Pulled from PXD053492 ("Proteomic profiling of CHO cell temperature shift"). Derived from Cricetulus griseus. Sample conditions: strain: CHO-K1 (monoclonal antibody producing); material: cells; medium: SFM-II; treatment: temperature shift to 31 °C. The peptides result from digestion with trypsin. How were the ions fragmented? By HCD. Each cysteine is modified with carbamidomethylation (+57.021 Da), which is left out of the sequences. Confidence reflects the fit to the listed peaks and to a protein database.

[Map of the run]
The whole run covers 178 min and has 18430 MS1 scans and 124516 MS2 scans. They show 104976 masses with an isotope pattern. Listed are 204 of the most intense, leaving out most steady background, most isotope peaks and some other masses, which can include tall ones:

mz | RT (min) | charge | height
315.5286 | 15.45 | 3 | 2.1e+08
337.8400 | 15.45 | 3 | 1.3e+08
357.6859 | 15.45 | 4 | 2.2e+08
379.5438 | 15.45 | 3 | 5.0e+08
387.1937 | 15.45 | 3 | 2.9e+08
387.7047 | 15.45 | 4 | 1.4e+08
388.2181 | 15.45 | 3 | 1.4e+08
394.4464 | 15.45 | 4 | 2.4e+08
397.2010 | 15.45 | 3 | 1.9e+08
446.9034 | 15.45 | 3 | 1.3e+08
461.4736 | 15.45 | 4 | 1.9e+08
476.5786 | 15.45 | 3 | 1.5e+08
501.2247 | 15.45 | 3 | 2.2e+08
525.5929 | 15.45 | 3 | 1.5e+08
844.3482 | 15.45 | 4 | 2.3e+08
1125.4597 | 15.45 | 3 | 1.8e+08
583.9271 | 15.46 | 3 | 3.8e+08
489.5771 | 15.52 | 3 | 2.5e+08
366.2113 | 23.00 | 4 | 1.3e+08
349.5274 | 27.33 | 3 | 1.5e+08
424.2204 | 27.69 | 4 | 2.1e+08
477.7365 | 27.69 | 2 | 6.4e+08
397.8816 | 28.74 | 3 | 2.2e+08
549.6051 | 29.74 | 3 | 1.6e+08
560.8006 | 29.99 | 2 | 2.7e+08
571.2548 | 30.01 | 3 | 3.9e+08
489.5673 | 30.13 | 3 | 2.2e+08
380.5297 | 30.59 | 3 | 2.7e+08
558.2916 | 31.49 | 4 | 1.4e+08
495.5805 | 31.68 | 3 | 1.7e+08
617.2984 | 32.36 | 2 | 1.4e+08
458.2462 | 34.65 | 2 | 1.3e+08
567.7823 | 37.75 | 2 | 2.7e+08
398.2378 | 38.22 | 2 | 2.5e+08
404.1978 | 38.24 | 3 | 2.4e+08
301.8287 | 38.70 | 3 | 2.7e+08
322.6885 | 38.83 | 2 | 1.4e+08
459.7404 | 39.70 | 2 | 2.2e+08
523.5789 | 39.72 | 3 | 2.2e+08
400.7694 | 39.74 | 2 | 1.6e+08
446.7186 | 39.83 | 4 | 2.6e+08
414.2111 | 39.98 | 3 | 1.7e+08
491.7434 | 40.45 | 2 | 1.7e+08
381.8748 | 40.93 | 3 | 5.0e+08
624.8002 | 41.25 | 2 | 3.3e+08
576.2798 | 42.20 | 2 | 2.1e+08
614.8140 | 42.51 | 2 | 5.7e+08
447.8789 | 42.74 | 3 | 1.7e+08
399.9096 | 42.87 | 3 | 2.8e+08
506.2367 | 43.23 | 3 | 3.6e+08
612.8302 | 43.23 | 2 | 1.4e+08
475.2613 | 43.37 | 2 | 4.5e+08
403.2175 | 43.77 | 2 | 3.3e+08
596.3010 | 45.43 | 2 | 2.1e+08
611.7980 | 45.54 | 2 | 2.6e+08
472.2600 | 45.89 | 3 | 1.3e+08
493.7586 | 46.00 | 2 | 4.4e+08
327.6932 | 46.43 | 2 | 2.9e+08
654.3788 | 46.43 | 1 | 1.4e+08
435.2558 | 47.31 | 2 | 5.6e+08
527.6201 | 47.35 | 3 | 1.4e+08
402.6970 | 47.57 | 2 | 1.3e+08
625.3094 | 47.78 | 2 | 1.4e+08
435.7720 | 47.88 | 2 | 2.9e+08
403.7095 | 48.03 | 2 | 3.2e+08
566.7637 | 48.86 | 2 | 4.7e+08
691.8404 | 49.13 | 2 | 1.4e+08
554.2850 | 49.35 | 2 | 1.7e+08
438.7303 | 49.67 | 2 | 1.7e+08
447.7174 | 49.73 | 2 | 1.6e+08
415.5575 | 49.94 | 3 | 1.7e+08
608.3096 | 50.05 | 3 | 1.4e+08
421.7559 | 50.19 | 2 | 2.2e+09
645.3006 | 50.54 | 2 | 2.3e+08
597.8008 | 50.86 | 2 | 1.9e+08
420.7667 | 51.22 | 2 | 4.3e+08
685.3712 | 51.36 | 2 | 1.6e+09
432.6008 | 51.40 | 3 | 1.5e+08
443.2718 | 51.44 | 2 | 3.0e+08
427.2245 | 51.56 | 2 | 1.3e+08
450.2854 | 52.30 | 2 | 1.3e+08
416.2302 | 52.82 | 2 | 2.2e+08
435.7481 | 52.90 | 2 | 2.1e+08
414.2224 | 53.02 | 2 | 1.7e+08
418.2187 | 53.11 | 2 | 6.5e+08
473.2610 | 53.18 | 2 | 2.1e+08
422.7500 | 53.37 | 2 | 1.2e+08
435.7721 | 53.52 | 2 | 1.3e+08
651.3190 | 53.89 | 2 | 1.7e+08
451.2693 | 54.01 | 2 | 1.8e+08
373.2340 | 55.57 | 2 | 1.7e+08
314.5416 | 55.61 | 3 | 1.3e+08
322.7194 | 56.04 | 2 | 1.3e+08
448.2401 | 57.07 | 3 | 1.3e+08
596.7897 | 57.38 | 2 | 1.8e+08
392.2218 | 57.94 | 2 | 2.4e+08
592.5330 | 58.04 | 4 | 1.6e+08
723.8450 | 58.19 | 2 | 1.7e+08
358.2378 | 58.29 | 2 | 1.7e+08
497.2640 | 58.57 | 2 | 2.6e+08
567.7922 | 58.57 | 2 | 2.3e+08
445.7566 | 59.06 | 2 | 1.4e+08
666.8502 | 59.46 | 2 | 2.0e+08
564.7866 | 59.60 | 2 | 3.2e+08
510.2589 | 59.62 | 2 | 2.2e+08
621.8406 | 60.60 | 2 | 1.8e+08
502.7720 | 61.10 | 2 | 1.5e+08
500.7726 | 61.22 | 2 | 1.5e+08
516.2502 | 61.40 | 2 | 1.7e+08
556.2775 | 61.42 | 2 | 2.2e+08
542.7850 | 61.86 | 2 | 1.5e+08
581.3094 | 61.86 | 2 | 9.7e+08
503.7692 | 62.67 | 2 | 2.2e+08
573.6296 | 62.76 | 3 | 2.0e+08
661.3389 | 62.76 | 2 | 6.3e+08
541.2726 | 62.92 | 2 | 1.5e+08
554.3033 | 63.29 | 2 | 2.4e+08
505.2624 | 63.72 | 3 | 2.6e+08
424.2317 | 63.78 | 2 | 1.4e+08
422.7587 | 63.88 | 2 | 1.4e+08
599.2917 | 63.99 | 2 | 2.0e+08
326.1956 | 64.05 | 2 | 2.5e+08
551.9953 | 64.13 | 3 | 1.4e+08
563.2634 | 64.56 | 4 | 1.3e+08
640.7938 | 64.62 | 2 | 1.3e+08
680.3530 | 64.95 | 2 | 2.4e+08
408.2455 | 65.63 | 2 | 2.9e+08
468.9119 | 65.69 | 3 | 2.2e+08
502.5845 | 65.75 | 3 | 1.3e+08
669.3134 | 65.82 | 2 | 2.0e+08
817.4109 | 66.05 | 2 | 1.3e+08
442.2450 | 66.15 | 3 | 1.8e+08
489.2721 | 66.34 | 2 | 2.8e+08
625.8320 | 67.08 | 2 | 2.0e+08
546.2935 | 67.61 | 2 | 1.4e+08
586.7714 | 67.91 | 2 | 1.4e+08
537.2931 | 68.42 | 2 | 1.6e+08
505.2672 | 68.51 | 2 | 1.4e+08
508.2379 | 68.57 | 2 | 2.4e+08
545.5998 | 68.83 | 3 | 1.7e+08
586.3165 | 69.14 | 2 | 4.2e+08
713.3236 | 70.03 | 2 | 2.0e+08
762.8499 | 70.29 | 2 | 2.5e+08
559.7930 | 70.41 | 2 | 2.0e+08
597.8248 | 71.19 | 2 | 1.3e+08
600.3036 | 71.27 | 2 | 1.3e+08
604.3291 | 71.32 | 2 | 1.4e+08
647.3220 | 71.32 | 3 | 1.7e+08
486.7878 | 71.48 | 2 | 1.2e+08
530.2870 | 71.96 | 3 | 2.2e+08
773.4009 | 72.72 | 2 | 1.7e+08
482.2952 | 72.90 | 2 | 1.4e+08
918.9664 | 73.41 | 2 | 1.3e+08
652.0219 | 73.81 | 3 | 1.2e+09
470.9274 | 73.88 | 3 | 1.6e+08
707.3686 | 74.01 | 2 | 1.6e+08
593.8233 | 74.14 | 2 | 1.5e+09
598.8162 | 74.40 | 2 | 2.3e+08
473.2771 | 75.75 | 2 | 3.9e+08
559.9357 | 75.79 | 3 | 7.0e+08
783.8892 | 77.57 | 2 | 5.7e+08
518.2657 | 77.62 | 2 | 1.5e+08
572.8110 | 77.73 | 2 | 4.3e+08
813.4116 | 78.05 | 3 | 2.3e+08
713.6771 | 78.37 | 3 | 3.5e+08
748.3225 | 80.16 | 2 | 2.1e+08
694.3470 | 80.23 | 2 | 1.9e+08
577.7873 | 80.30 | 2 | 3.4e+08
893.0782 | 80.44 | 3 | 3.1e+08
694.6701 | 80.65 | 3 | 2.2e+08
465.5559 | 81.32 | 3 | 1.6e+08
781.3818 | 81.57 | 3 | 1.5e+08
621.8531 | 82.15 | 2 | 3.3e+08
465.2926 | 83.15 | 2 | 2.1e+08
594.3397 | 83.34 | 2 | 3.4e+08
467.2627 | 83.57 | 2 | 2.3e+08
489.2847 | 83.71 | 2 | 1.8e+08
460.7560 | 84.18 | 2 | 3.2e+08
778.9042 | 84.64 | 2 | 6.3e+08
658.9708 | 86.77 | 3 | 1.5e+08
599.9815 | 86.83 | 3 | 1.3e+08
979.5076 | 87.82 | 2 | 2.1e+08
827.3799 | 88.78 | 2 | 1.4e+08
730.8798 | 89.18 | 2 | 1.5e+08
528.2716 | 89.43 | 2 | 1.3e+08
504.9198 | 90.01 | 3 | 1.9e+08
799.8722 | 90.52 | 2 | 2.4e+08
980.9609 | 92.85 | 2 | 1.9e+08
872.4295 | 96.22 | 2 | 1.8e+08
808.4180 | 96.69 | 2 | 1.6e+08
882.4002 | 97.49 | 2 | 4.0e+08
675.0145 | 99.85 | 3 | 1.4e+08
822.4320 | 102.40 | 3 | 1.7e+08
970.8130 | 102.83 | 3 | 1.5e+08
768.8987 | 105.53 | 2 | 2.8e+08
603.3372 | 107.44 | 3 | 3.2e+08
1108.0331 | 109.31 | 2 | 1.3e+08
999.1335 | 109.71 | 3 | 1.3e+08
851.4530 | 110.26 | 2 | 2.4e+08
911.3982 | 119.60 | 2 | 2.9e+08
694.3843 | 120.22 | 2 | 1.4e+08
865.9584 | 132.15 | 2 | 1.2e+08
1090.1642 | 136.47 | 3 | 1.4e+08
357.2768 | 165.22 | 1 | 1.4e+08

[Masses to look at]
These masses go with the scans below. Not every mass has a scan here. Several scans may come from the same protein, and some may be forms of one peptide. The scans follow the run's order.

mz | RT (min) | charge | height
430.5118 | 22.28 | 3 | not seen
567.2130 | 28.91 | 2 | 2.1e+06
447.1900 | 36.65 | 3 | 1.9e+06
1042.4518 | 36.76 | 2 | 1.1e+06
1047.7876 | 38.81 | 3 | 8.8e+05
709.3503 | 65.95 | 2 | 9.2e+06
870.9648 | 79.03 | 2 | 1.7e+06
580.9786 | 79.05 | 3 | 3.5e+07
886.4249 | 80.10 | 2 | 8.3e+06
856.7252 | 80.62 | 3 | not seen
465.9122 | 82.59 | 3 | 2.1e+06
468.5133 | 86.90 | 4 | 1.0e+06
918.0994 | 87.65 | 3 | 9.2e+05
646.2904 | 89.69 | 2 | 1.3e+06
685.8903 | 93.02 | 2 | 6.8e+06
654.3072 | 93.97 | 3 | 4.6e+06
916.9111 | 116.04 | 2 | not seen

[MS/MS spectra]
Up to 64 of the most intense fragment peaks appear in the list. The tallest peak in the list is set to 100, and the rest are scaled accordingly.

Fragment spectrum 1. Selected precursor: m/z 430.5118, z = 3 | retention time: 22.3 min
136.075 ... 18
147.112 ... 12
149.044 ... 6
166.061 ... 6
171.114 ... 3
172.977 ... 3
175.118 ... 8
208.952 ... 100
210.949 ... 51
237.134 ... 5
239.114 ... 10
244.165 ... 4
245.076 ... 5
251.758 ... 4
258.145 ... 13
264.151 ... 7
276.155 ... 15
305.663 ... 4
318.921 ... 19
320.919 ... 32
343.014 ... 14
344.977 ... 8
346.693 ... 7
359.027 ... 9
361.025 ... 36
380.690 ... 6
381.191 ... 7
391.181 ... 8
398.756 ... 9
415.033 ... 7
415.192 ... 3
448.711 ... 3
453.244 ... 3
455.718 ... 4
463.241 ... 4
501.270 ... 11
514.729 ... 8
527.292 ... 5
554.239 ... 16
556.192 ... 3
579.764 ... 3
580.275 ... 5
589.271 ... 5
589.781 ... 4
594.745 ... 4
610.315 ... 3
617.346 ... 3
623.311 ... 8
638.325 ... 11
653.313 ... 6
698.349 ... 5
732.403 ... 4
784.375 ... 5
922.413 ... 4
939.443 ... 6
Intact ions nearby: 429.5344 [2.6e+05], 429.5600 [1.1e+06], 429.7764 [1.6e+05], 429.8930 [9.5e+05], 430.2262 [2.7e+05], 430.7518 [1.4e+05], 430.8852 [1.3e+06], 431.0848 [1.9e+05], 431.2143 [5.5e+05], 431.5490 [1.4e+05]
Leading candidate: TCDESSFCKR, highly likely
Matched peaks: 175.12 is y1 | 305.66 is y4^2+ | 463.24 is y3 | 514.73 is y8^2+ | 594.75 is y9^2+ | 610.32 is y4 | 784.38 is y6
Probable second peptide in the scan: ITHTGQVYDEK (3+, m/z 430.89): 147.11 is y1 | 276.16 is y2 | 391.18 is y3 | 453.24 is b4 | 638.33 is b6 | 653.31 is y5 | 939.44 is y8

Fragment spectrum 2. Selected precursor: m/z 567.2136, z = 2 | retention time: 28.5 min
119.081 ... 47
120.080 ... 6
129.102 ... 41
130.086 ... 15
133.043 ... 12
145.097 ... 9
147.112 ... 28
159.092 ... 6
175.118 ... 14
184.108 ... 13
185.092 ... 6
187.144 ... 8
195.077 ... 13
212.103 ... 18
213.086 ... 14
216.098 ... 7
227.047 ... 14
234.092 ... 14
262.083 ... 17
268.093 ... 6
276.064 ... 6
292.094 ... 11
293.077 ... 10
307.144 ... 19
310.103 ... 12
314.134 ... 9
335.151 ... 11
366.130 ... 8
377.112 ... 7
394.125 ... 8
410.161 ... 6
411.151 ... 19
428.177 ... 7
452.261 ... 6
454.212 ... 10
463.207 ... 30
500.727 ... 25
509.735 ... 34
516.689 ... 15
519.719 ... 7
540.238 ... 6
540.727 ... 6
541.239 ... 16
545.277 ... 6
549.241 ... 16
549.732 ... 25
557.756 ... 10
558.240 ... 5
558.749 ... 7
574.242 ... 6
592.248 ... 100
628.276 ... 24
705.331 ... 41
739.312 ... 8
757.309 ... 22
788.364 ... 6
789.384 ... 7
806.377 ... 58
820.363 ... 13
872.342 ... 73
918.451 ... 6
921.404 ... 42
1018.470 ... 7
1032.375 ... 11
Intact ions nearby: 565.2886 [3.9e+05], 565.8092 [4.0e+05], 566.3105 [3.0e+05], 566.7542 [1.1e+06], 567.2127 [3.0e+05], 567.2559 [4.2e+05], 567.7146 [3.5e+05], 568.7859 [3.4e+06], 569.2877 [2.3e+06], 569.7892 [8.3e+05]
Compared with scan 1, the neutral mass is about 156.10 Da lighter. Moved by the same mass, divided by the ion's charge: scan 1's y3 to 307.14 (y2 here), y4 to 454.21 (y3 here), y6 to 628.28 (y5 here), y9^2+ to 516.69 (y8^2+ here).
Leading candidate: TCDESSFCK, almost certain
Matched peaks: 120.08 is imm(F) | 129.10 is y1-H2O | 130.09 is y1-NH3 | 133.04 is imm(C(cam)) | 147.11 is y1 | 234.09 is a2 | 262.08 is b2 | 307.14 is y2 | 377.11 is b3 | 454.21 is y3 | 516.69 is y8^2+ | 541.24 is y4 | 628.28 is y5 | 739.31 is y6-H2O | 757.31 is y6 | 872.34 is y7 | 1032.38 is y8

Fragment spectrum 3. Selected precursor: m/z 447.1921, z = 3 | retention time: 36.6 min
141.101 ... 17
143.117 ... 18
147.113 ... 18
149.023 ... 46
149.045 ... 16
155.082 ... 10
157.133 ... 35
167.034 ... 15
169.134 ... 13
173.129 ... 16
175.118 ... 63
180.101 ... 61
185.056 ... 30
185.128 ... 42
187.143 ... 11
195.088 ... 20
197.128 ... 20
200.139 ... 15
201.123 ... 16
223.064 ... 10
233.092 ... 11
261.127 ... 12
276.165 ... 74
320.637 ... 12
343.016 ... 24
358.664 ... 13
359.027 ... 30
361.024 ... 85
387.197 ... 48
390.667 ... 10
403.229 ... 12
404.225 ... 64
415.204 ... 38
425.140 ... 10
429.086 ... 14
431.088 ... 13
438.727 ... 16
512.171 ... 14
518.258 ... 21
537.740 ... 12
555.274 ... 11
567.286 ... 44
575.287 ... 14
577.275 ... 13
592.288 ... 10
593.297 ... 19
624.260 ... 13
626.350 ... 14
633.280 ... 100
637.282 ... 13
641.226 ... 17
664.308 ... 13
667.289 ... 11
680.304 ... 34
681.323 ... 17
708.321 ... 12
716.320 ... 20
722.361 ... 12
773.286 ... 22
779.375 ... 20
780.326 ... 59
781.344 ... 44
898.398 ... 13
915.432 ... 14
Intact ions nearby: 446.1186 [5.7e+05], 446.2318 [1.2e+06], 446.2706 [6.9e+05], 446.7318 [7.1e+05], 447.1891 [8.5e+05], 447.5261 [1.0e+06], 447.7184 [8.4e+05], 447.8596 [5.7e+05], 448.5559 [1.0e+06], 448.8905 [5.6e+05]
Leading candidate: DDGHSFNYQTR, almost certain
Matched peaks: 175.12 is y1 | 276.17 is y2 | 387.20 is y3-NH3 | 404.23 is y3 | 425.14 is b4 | 512.17 is b5 | 567.29 is y4 | 641.23 is b6-H2O | 664.31 is y5-NH3 | 681.32 is y5 | 773.29 is b7 | 898.40 is y7-NH3 | 915.43 is y7

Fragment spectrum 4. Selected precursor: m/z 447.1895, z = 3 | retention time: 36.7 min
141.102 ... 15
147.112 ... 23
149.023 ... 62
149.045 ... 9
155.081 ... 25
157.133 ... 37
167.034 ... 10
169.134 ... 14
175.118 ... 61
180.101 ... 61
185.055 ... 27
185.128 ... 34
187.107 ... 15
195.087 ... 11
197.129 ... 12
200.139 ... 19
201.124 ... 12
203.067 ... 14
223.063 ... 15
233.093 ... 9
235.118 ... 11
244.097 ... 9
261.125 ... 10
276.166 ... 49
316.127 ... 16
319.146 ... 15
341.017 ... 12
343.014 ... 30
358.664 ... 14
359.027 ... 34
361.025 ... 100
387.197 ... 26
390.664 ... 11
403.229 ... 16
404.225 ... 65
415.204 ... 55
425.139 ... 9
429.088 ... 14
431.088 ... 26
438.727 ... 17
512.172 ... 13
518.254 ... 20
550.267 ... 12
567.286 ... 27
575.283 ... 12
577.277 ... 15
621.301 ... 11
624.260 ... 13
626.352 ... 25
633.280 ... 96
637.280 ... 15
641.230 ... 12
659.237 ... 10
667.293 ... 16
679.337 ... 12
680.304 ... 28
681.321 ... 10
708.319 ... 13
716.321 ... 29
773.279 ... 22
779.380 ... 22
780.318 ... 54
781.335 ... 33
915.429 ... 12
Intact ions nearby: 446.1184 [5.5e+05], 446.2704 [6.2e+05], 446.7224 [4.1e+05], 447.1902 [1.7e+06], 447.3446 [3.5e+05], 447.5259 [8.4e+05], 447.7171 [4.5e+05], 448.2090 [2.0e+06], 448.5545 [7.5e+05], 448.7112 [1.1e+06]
The same precursor as scan 3 and at about the same time. Shared peaks include scan 3's b4, b5, b7, y1, y2, y3, y4 and y7.
Leading candidate: DDGHSFNYQTR, almost certain
Matched peaks: 175.12 is y1 | 203.07 is a2 | 276.17 is y2 | 387.20 is y3-NH3 | 404.23 is y3 | 425.14 is b4 | 512.17 is b5 | 567.29 is y4 | 641.23 is b6-H2O | 659.24 is b6 | 773.28 is b7 | 915.43 is y7

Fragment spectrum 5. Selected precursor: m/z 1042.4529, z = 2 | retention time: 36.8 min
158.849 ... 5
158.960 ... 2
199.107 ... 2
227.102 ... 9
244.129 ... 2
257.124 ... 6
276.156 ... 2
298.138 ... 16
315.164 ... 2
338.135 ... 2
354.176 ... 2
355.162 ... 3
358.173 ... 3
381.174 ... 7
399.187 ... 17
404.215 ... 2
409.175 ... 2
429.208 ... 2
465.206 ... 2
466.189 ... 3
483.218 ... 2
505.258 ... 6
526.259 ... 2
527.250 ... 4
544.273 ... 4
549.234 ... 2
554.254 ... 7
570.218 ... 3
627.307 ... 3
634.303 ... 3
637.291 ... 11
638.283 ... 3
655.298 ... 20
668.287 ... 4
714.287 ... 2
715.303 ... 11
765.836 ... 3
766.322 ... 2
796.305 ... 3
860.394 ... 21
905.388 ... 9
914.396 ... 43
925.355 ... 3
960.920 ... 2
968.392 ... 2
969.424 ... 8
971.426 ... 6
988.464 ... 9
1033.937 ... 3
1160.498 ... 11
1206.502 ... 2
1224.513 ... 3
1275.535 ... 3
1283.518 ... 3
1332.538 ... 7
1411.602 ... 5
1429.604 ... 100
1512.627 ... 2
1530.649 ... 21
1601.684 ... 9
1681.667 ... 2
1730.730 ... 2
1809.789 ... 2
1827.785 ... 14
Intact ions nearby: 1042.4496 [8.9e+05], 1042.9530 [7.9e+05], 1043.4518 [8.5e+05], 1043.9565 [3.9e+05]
Leading candidate: GAQPEATPGDGDQPEETQEK, almost certain
Matched peaks: 199.11 is int TP | 227.10 is int PE | 257.12 is b3 | 276.16 is y2 | 298.14 is int PEA | 354.18 is b4 | 355.16 is int QPE | 399.19 is int PEAT | 404.22 is y3 | 465.21 is b5-H2O | 466.19 is b5-NH3 | 483.22 is b5 | 505.26 is y4 | 526.26 is a6 | 554.25 is b6 | 570.22 is int PGDGDQ | 627.31 is a7 | 634.30 is y5 | 637.29 is b7-H2O | 638.28 is y11^2+ | 655.30 is b7 | 714.29 is int PEETQE | 715.30 is y13^2+ | 765.84 is y14^2+ | 860.39 is y7 | 905.39 is y17-H2O^2+ | 914.40 is y17^2+ | 969.42 is y18-H2O^2+ | 971.43 is y8-NH3 | 988.46 is y8 | 1033.94 is precursor-NH3^2+ | 1160.50 is y10 | 1206.50 is b13-H2O | 1224.51 is b13 | 1275.54 is y11 | 1332.54 is y12 | 1411.60 is y13-H2O | 1429.60 is y13 | 1512.63 is y14-H2O | 1530.65 is y14 | 1601.68 is y15 | 1730.73 is y16 | 1809.79 is y17-H2O | 1827.79 is y17

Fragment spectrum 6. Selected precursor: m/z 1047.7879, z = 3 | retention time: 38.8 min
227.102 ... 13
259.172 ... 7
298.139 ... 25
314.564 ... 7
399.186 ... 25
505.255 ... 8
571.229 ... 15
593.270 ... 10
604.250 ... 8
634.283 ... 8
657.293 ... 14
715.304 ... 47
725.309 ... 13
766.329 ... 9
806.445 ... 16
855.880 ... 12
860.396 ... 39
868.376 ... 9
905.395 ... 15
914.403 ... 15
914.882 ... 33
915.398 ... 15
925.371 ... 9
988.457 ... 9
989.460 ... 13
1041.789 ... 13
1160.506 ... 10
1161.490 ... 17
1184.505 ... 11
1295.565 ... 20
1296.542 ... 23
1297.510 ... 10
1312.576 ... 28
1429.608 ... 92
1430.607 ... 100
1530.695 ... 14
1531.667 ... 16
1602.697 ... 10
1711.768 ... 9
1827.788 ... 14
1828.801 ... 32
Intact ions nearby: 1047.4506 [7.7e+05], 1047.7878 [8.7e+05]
Leading candidate: QESKDPAEGNGAQPEATPGDGDQPEETQEK with an M+2 precursor, about even
Matched peaks: 227.10 is int PE | 298.14 is int PAE | 399.19 is int PEAT | 505.26 is y4 | 571.23 is b5-NH3 | 715.30 is y13^2+ | 855.88 is b17^2+ | 860.40 is y7 | 868.38 is b8-NH3 | 905.40 is y17-H2O^2+ | 914.40 is y17^2+ | 988.46 is y8 | 989.46 is y8 13C | 1160.51 is y10 | 1184.51 is b12 | 1312.58 is b13 | 1429.61 is y13 | 1430.61 is y13 13C | 1827.79 is y17 | 1828.80 is y17 13C

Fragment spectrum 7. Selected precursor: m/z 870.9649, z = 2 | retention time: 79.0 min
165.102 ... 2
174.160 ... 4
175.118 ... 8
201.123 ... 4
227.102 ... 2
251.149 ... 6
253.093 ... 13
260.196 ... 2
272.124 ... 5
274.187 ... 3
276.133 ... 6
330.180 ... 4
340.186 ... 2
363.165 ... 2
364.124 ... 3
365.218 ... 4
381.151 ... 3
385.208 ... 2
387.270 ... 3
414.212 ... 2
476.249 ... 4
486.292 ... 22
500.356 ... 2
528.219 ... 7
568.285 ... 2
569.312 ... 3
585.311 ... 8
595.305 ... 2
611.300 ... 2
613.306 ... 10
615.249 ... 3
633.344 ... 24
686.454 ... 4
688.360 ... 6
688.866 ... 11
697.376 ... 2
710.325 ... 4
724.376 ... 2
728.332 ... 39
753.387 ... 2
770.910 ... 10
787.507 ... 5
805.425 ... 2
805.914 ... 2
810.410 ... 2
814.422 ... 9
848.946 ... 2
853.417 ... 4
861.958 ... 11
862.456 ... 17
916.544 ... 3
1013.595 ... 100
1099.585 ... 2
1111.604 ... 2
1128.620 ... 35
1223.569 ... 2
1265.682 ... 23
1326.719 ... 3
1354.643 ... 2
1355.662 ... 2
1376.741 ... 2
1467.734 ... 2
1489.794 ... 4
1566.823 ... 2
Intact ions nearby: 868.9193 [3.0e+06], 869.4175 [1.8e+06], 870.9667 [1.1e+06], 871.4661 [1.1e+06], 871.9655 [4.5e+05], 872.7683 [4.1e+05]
Leading candidate: LSFQHDPETSVLIVR, almost certain
Matched peaks: 175.12 is y1 | 201.12 is b2 | 227.10 is int PE | 253.09 is int HD | 274.19 is y2 | 276.13 is int FQ | 330.18 is b3-H2O | 363.17 is int SFQ | 381.15 is int QHD | 387.27 is y3 | 476.25 is b4 | 500.36 is y4 | 528.22 is int FQHD | 585.31 is a5 | 613.31 is b5 | 633.34 is y11^2+ | 686.45 is y6 | 688.87 is y12-NH3^2+ | 697.38 is y12^2+ | 710.33 is b6-H2O | 728.33 is b6 | 770.91 is y13^2+ | 787.51 is y7 | 805.43 is y14-H2O^2+ | 805.91 is y14-NH3^2+ | 814.42 is y14^2+ | 861.96 is precursor-H2O^2+ | 862.46 is precursor-NH3^2+ | 916.54 is y8 | 1013.60 is y9 | 1111.60 is y10-NH3 | 1128.62 is y10 | 1223.57 is b11-H2O | 1265.68 is y11 | 1467.73 is b13 | 1566.82 is b14

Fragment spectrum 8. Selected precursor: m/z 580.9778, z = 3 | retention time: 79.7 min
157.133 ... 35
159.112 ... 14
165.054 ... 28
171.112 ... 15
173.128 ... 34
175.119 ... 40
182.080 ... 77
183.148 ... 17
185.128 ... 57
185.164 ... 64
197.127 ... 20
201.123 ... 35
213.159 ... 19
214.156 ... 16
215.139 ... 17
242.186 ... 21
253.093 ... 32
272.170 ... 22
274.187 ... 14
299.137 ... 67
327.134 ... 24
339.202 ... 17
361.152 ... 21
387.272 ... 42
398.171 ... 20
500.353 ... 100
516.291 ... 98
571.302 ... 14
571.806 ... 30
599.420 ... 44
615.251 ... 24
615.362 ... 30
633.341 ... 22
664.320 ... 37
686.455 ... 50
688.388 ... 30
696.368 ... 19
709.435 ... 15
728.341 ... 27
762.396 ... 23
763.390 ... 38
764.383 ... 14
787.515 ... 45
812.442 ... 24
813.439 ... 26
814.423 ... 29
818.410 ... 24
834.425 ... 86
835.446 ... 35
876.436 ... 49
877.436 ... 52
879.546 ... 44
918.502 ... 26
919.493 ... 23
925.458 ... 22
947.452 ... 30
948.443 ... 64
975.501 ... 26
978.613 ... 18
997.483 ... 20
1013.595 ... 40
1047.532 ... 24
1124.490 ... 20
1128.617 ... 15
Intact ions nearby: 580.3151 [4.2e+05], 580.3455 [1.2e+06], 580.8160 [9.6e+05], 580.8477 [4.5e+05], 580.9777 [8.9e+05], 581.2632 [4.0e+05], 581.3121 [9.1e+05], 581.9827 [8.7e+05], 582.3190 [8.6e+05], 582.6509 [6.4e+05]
Same neutral mass as scan 7, at another charge. Recurring here: that scan's y2, y3, y4, y6, y9, y10, y11^2+ and y14^2+.
Leading candidate: LSFQHDPETSVLIVR, almost certain
Matched peaks: 173.13 is a2 | 175.12 is y1 | 201.12 is b2 | 274.19 is y2 | 387.27 is y3 | 500.35 is y4 | 599.42 is y5 | 633.34 is y11^2+ | 686.46 is y6 | 728.34 is b6 | 762.40 is y13-NH3^2+ | 814.42 is y14^2+ | 1013.60 is y9 | 1124.49 is b10-H2O | 1128.62 is y10

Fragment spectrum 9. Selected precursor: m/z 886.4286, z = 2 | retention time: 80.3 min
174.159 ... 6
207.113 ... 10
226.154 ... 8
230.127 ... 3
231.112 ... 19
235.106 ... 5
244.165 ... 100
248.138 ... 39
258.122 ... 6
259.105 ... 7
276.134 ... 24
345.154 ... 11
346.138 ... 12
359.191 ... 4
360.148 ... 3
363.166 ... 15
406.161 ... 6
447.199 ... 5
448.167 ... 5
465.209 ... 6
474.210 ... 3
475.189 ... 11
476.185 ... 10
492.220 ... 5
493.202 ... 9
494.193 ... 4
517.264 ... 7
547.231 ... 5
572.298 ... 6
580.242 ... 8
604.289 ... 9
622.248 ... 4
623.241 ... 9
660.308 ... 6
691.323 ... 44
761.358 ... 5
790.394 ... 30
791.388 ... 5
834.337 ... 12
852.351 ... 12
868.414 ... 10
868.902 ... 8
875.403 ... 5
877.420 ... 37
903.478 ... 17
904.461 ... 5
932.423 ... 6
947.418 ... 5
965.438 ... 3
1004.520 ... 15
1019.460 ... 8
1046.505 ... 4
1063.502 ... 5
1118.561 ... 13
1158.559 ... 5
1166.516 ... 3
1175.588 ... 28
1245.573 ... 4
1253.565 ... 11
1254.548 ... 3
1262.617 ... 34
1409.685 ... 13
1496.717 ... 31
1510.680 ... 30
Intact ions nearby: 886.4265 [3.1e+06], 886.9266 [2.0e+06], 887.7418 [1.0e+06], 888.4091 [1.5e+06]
Leading candidate: QFSFSGNTLVSSSADPK, almost certain
Matched peaks: 207.11 is int FS-CO | 226.15 is y2-H2O | 235.11 is int FS | 244.17 is y2 | 248.14 is a2 | 258.12 is b2-H2O | 259.11 is b2-NH3 | 276.13 is b2 | 345.15 is b3-H2O | 346.14 is b3-NH3 | 359.19 is y3 | 360.15 is int SGNT | 363.17 is b3 | 492.22 is b4-H2O | 493.20 is b4-NH3 | 517.26 is y5 | 580.24 is b5-NH3 | 604.29 is y6 | 691.32 is y7 | 790.39 is y8 | 852.35 is b8-NH3 | 877.42 is precursor-H2O^2+ | 903.48 is y9 | 965.44 is b9-NH3 | 1004.52 is y10 | 1118.56 is y11 | 1158.56 is y12-NH3 | 1175.59 is y12 | 1262.62 is y13 | 1409.69 is y14 | 1496.72 is y15 | 1510.68 is b15-H2O

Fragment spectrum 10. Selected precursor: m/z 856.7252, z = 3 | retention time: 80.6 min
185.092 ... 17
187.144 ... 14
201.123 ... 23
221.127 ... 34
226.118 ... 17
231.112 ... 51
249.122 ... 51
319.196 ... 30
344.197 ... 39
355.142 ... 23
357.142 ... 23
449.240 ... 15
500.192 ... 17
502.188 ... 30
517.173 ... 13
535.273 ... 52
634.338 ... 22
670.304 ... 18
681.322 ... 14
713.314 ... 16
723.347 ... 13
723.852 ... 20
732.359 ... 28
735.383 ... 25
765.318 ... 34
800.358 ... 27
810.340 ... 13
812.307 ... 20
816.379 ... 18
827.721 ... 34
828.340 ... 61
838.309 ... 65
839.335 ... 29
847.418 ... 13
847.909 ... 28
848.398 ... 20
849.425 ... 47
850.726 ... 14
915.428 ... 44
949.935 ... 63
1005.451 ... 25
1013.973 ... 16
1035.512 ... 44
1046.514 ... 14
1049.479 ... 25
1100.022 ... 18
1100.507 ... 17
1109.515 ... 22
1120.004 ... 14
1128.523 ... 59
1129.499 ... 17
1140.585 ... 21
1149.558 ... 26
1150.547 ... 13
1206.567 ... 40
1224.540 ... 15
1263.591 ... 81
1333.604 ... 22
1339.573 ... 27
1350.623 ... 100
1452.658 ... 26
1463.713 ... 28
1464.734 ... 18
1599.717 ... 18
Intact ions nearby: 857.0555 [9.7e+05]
Leading candidate: SPQGTAQGELFLDDGHSFNYQTR, almost certain
Matched peaks: 185.09 is b2 | 670.30 is b7 | 681.32 is y5 | 800.36 is y13^2+ | 827.72 is y22^3+ | 847.91 is y14-H2O^2+ | 848.40 is y14-NH3^2+ | 850.73 is precursor-H2O^3+ | 915.43 is y7 | 949.94 is y16^2+ | 1005.45 is y17-NH3^2+ | 1013.97 is y17^2+ | 1049.48 is y18^2+ | 1100.02 is y19^2+ | 1109.52 is y9 | 1120.00 is y20-NH3^2+ | 1128.52 is y20^2+ | 1224.54 is y10 | 1339.57 is y11 | 1452.66 is y12 | 1599.72 is y13

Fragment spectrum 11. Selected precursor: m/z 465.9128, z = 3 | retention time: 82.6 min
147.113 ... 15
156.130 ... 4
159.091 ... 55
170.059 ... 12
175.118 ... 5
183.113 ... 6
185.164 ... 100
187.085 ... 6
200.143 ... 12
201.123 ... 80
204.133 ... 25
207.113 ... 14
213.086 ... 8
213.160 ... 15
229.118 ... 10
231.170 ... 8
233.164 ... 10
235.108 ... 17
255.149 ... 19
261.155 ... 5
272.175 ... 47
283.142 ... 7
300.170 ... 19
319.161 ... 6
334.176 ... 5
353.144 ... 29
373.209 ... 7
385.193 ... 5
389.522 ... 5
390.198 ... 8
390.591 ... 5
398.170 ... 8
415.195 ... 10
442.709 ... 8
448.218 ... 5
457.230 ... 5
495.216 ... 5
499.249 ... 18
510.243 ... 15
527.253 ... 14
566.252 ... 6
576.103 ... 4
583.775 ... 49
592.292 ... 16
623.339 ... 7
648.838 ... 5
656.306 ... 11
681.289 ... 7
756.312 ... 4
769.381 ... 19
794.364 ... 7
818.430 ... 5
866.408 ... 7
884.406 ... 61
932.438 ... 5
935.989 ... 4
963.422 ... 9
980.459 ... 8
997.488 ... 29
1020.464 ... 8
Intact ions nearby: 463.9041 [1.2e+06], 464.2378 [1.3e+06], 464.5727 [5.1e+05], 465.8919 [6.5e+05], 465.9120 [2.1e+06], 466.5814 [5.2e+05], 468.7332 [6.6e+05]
Leading candidate: VIWLDIEHADGK, almost certain
Matched peaks: 147.11 is y1 | 159.09 is imm(W) | 185.16 is a2 | 201.12 is int LD-CO | 204.13 is y2 | 213.16 is b2 | 229.12 is int LD | 272.18 is int IW-CO | 300.17 is int IW | 319.16 is y3 | 385.19 is y7^2+ | 390.20 is y4 | 415.20 is int WLD | 442.71 is y8^2+ | 495.22 is int DIEH | 499.25 is y9^2+ | 527.25 is y5 | 583.78 is y10-NH3^2+ | 592.29 is y10^2+ | 648.84 is y11^2+ | 656.31 is y6 | 769.38 is y7 | 866.41 is y8-H2O | 884.41 is y8 | 980.46 is y9-NH3 | 997.49 is y9

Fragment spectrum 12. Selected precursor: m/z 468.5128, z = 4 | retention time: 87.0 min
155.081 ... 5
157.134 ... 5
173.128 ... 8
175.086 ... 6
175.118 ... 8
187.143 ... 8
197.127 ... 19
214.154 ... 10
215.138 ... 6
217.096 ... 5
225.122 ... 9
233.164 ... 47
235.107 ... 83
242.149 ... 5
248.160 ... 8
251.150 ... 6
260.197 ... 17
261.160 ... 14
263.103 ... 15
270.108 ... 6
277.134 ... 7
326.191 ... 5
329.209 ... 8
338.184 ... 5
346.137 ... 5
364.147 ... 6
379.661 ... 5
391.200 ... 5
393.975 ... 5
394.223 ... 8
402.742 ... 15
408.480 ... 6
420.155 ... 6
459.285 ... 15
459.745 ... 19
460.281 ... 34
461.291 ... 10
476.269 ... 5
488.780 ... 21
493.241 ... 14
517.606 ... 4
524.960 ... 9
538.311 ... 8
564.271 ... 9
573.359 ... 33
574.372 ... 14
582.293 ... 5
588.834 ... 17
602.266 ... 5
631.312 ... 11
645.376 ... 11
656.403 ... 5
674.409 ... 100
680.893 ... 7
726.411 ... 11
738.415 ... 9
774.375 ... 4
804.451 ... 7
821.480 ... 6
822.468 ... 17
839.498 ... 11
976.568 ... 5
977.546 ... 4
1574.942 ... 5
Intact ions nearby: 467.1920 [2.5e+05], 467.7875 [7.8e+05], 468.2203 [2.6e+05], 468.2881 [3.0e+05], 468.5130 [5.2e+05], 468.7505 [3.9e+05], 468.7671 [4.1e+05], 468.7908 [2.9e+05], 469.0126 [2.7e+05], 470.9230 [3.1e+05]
Leading candidate: QLGPDALTVHLIHEVTK, almost certain
Matched peaks: 214.15 is a2 | 225.12 is b2-NH3 | 242.15 is b2 | 248.16 is y2 | 270.11 is int GPD | 326.19 is y8^3+ | 338.18 is int TVH | 393.98 is y14^4+ | 394.22 is y14^4+ 13C | 476.27 is y4 | 488.78 is y8^2+ | 493.24 is b5-H2O | 524.96 is y14^3+ | 538.31 is y9^2+ | 564.27 is b6-H2O | 582.29 is b6 | 588.83 is y10^2+ | 645.38 is y11^2+ | 680.89 is y12^2+ | 726.41 is y6 | 738.42 is y13^2+ | 821.48 is y7-H2O | 822.47 is y7-NH3 | 839.50 is y7 | 976.57 is y8

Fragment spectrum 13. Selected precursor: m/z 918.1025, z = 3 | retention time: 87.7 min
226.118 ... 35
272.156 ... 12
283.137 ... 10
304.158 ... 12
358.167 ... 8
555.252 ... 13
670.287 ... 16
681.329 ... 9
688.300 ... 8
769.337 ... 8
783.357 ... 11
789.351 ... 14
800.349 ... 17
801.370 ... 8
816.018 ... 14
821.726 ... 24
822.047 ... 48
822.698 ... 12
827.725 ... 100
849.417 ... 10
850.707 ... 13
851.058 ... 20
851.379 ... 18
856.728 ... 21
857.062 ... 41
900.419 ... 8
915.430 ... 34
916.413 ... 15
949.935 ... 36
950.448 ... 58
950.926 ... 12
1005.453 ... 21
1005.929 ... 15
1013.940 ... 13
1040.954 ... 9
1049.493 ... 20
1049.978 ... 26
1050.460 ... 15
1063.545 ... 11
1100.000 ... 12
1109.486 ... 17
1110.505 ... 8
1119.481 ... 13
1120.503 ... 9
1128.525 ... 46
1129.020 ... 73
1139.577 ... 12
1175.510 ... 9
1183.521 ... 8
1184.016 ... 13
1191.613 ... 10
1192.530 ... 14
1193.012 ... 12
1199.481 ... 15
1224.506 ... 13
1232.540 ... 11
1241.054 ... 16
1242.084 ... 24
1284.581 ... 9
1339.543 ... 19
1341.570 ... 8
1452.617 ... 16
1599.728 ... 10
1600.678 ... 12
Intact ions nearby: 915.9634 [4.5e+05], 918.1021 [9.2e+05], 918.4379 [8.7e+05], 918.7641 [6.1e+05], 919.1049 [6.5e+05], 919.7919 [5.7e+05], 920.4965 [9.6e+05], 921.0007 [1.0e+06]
Relative to scan 10, the neutral mass is about 184.13 Da heavier. Shared peaks include that scan's y5, y7, y13, y13^2+, y16^2+, y18^2+, y19^2+ and y20^2+.
Leading candidate: ALSPQGTAQGELFLDDGHSFNYQTR, almost certain
Matched peaks: 272.16 is b3 | 283.14 is int PQG | 358.17 is int QGTA | 555.25 is y9^2+ | 670.29 is y11^2+ | 681.33 is y5 | 800.35 is y13^2+ | 856.73 is y23^3+ | 857.06 is y23^3+ 13C | 915.43 is y7 | 949.94 is y16^2+ | 1005.45 is y17-NH3^2+ | 1013.94 is y17^2+ | 1040.95 is y18-NH3^2+ | 1049.49 is y18^2+ | 1100.00 is y19^2+ | 1109.49 is y9 | 1128.53 is y20^2+ | 1129.02 is y20^2+ 13C | 1183.52 is y21-H2O^2+ | 1184.02 is y21-NH3^2+ | 1192.53 is y21^2+ | 1224.51 is y10 | 1232.54 is y22-NH3^2+ | 1241.05 is y22^2+ | 1284.58 is y23^2+ | 1339.54 is y11 | 1452.62 is y12 | 1599.73 is y13

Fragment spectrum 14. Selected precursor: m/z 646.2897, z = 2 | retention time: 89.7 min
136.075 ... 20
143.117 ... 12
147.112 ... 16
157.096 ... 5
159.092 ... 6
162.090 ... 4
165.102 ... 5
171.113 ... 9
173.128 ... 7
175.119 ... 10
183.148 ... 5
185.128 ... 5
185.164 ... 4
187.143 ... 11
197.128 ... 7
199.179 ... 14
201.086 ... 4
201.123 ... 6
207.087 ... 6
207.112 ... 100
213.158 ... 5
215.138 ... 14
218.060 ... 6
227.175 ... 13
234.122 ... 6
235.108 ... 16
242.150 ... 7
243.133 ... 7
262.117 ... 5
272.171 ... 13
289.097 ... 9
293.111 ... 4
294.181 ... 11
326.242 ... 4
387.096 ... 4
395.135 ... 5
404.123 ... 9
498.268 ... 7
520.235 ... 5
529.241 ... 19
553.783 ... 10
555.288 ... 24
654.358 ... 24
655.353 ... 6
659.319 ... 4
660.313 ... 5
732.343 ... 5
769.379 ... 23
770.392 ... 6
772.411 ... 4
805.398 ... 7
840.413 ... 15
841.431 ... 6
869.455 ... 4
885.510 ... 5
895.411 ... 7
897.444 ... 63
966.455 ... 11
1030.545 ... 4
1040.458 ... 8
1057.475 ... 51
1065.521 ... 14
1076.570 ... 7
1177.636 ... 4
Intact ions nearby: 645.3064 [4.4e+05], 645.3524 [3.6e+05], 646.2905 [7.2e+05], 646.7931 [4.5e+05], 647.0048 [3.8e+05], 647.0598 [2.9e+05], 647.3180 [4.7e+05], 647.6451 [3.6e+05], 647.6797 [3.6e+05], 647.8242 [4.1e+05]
Leading candidate: SFCGADVGGFFK, almost certain
Matched peaks: 147.11 is y1 | 157.10 is int VG | 207.11 is a2 | 218.06 is int CG | 235.11 is b2 | 262.12 is int GGF | 289.10 is int CGA | 294.18 is y2 | 395.14 is b3 | 404.12 is int CGAD | 498.27 is y4 | 520.24 is y10-H2O^2+ | 529.24 is y10^2+ | 555.29 is y5 | 654.36 is y6 | 769.38 is y7 | 840.41 is y8 | 897.44 is y9 | 1040.46 is y10-NH3 | 1057.48 is y10

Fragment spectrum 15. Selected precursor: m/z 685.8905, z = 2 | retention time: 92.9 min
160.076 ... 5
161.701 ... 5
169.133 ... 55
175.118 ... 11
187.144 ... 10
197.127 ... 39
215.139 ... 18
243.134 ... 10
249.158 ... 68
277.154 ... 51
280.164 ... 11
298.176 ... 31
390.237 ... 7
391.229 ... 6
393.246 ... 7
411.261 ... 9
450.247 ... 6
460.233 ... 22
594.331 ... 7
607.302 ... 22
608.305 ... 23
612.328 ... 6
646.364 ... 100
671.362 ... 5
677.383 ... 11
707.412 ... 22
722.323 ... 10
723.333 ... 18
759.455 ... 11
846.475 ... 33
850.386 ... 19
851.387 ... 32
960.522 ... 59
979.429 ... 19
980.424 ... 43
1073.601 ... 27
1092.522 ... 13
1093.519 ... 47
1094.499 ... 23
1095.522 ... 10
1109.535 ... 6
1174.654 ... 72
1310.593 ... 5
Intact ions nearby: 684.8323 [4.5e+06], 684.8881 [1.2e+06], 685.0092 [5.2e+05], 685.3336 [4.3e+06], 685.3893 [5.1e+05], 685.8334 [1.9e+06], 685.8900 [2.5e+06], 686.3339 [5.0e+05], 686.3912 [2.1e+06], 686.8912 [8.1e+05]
Leading candidate: PVTLNSIPVFQR, almost certain
Matched peaks: 169.13 is a2 | 175.12 is y1 | 187.14 is int TL-CO | 197.13 is b2 | 215.14 is int TL | 280.16 is b3-H2O | 298.18 is b3 | 393.25 is b4-H2O | 411.26 is b4 | 450.25 is y3 | 594.33 is b6-H2O | 612.33 is b6 | 646.36 is y5 | 677.38 is precursor-NH3^2+ | 707.41 is b7-H2O | 759.46 is y6 | 846.48 is y7 | 960.52 is y8 | 1073.60 is y9 | 1174.65 is y10

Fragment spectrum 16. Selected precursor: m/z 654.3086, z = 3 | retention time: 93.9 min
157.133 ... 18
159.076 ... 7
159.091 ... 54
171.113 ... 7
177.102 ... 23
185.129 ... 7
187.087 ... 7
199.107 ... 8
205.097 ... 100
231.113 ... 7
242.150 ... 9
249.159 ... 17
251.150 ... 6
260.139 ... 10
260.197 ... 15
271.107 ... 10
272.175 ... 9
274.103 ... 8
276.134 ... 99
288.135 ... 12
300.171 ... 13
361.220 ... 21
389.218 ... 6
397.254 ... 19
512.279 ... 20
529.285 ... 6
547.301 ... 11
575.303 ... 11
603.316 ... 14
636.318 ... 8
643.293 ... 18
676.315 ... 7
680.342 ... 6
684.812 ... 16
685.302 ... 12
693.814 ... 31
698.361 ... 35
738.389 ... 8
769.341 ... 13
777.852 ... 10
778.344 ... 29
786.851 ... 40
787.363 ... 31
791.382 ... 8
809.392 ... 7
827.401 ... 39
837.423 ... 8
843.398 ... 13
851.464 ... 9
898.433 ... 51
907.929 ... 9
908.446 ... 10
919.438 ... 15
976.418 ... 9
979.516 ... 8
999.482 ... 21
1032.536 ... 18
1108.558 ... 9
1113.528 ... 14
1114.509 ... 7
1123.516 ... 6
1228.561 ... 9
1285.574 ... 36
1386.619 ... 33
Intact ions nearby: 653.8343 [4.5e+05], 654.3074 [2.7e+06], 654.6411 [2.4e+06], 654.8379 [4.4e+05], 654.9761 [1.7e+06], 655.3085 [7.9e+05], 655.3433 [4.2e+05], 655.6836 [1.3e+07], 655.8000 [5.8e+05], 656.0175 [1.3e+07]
Leading candidate: FGALWTGDNTAEWDHLK, almost certain
Matched peaks: 157.13 is int AL-CO | 159.08 is int TG | 159.09 is imm(W) | 177.10 is a2 | 185.13 is int AL | 187.09 is b2-H2O | 205.10 is b2 | 242.15 is int GAL | 251.15 is int HL | 260.14 is int WT-CO | 260.20 is y2 | 272.18 is int LW-CO | 274.10 is int TGD | 276.13 is b3 | 288.14 is int WT | 300.17 is int LW | 361.22 is a4 | 389.22 is b4 | 397.25 is y3 | 512.28 is y4 | 547.30 is a5 | 575.30 is b5 | 643.29 is y11^2+ | 680.34 is y5-H2O | 684.81 is y12-H2O^2+ | 685.30 is y12-NH3^2+ | 693.81 is y12^2+ | 698.36 is y5 | 777.85 is y13-H2O^2+ | 778.34 is y13-NH3^2+ | 786.85 is y13^2+ | 809.39 is y6-H2O | 827.40 is y6 | 843.40 is y14^2+ | 898.43 is y7 | 999.48 is y8 | 1113.53 is y9 | 1228.56 is y10 | 1285.57 is y11 | 1386.62 is y12

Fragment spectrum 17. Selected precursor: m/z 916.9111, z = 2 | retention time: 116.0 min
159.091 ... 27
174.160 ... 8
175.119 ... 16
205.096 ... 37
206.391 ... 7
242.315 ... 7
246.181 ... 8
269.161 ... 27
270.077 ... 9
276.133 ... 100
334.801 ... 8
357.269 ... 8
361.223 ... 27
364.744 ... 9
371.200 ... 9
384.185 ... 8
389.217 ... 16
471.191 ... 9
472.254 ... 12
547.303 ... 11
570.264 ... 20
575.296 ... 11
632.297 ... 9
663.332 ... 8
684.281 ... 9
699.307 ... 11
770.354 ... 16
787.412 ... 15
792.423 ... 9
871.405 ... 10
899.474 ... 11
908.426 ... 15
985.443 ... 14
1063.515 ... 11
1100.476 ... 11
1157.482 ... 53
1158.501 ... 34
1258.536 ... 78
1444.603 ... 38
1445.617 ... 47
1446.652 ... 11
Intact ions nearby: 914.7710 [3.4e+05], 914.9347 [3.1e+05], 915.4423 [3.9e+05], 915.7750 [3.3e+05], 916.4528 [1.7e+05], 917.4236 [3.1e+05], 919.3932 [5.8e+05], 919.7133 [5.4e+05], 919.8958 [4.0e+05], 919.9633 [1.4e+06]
Compared with scan 16, the neutral mass is about 128.10 Da lighter. Shared peaks include that scan's b2, b3, b4 and b5. Moved by the same mass: that scan's y3 to 269.16 (y2 here), y4 to 384.19 (y3 here), y5 to 570.26 (y4 here), y6 to 699.31 (y5 here), y7 to 770.35 (y6 here).
Leading candidate: FGALWTGDNTAEWDHL, almost certain
Matched peaks: 159.09 is imm(W) | 205.10 is b2 | 269.16 is y2 | 276.13 is b3 | 361.22 is a4 | 384.19 is y3 | 389.22 is b4 | 472.25 is int ALWT | 547.30 is a5 | 570.26 is y4 | 575.30 is b5 | 699.31 is y5 | 770.35 is y6 | 871.41 is y7 | 985.44 is y8 | 1100.48 is y9 | 1157.48 is y10 | 1258.54 is y11 | 1444.60 is y12 | 1445.62 is y12 13C

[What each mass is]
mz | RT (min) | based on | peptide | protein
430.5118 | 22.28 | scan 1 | TCDESSFCKR | Ganab
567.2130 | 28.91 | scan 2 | TCDESSFCK | Ganab
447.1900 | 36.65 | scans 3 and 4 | DDGHSFNYQTR | Ganab
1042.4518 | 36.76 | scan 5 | GAQPEATPGDGDQPEETQEK | Ganab
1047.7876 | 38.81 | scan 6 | QESKDPAEGNGAQPEATPGDGDQPEETQEK with an M+2 precursor (uncertain) | Ganab, if the peptide is right
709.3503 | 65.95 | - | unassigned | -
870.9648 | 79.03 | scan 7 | LSFQHDPETSVLIVR | Ganab
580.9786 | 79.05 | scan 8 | LSFQHDPETSVLIVR | Ganab
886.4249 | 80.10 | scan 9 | QFSFSGNTLVSSSADPK | Ganab
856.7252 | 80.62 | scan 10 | SPQGTAQGELFLDDGHSFNYQTR | Ganab
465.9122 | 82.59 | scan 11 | VIWLDIEHADGK | Ganab
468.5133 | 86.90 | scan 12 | QLGPDALTVHLIHEVTK | Ganab
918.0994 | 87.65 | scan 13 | ALSPQGTAQGELFLDDGHSFNYQTR | Ganab
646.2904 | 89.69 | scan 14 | SFCGADVGGFFK | Ganab
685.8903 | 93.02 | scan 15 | PVTLNSIPVFQR | Ganab
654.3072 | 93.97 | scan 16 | FGALWTGDNTAEWDHLK | Ganab
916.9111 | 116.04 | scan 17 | FGALWTGDNTAEWDHL | Ganab

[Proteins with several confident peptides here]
- Scans 1, 2, 3, 4, 5, 7, 8, 9, 10, 11, 12, 13, 14, 15, 16 and 17: 14 peptides of Neutral alpha-glucosidase AB (Ganab, A0A8C2MU62). These scans cover residues 40-49, 68-84, 220-239, 447-458, 633-649, 664-675, 816-827, 855-879, 886-902 and 937-951 of its 966 residues. Scan 6 may belong here too.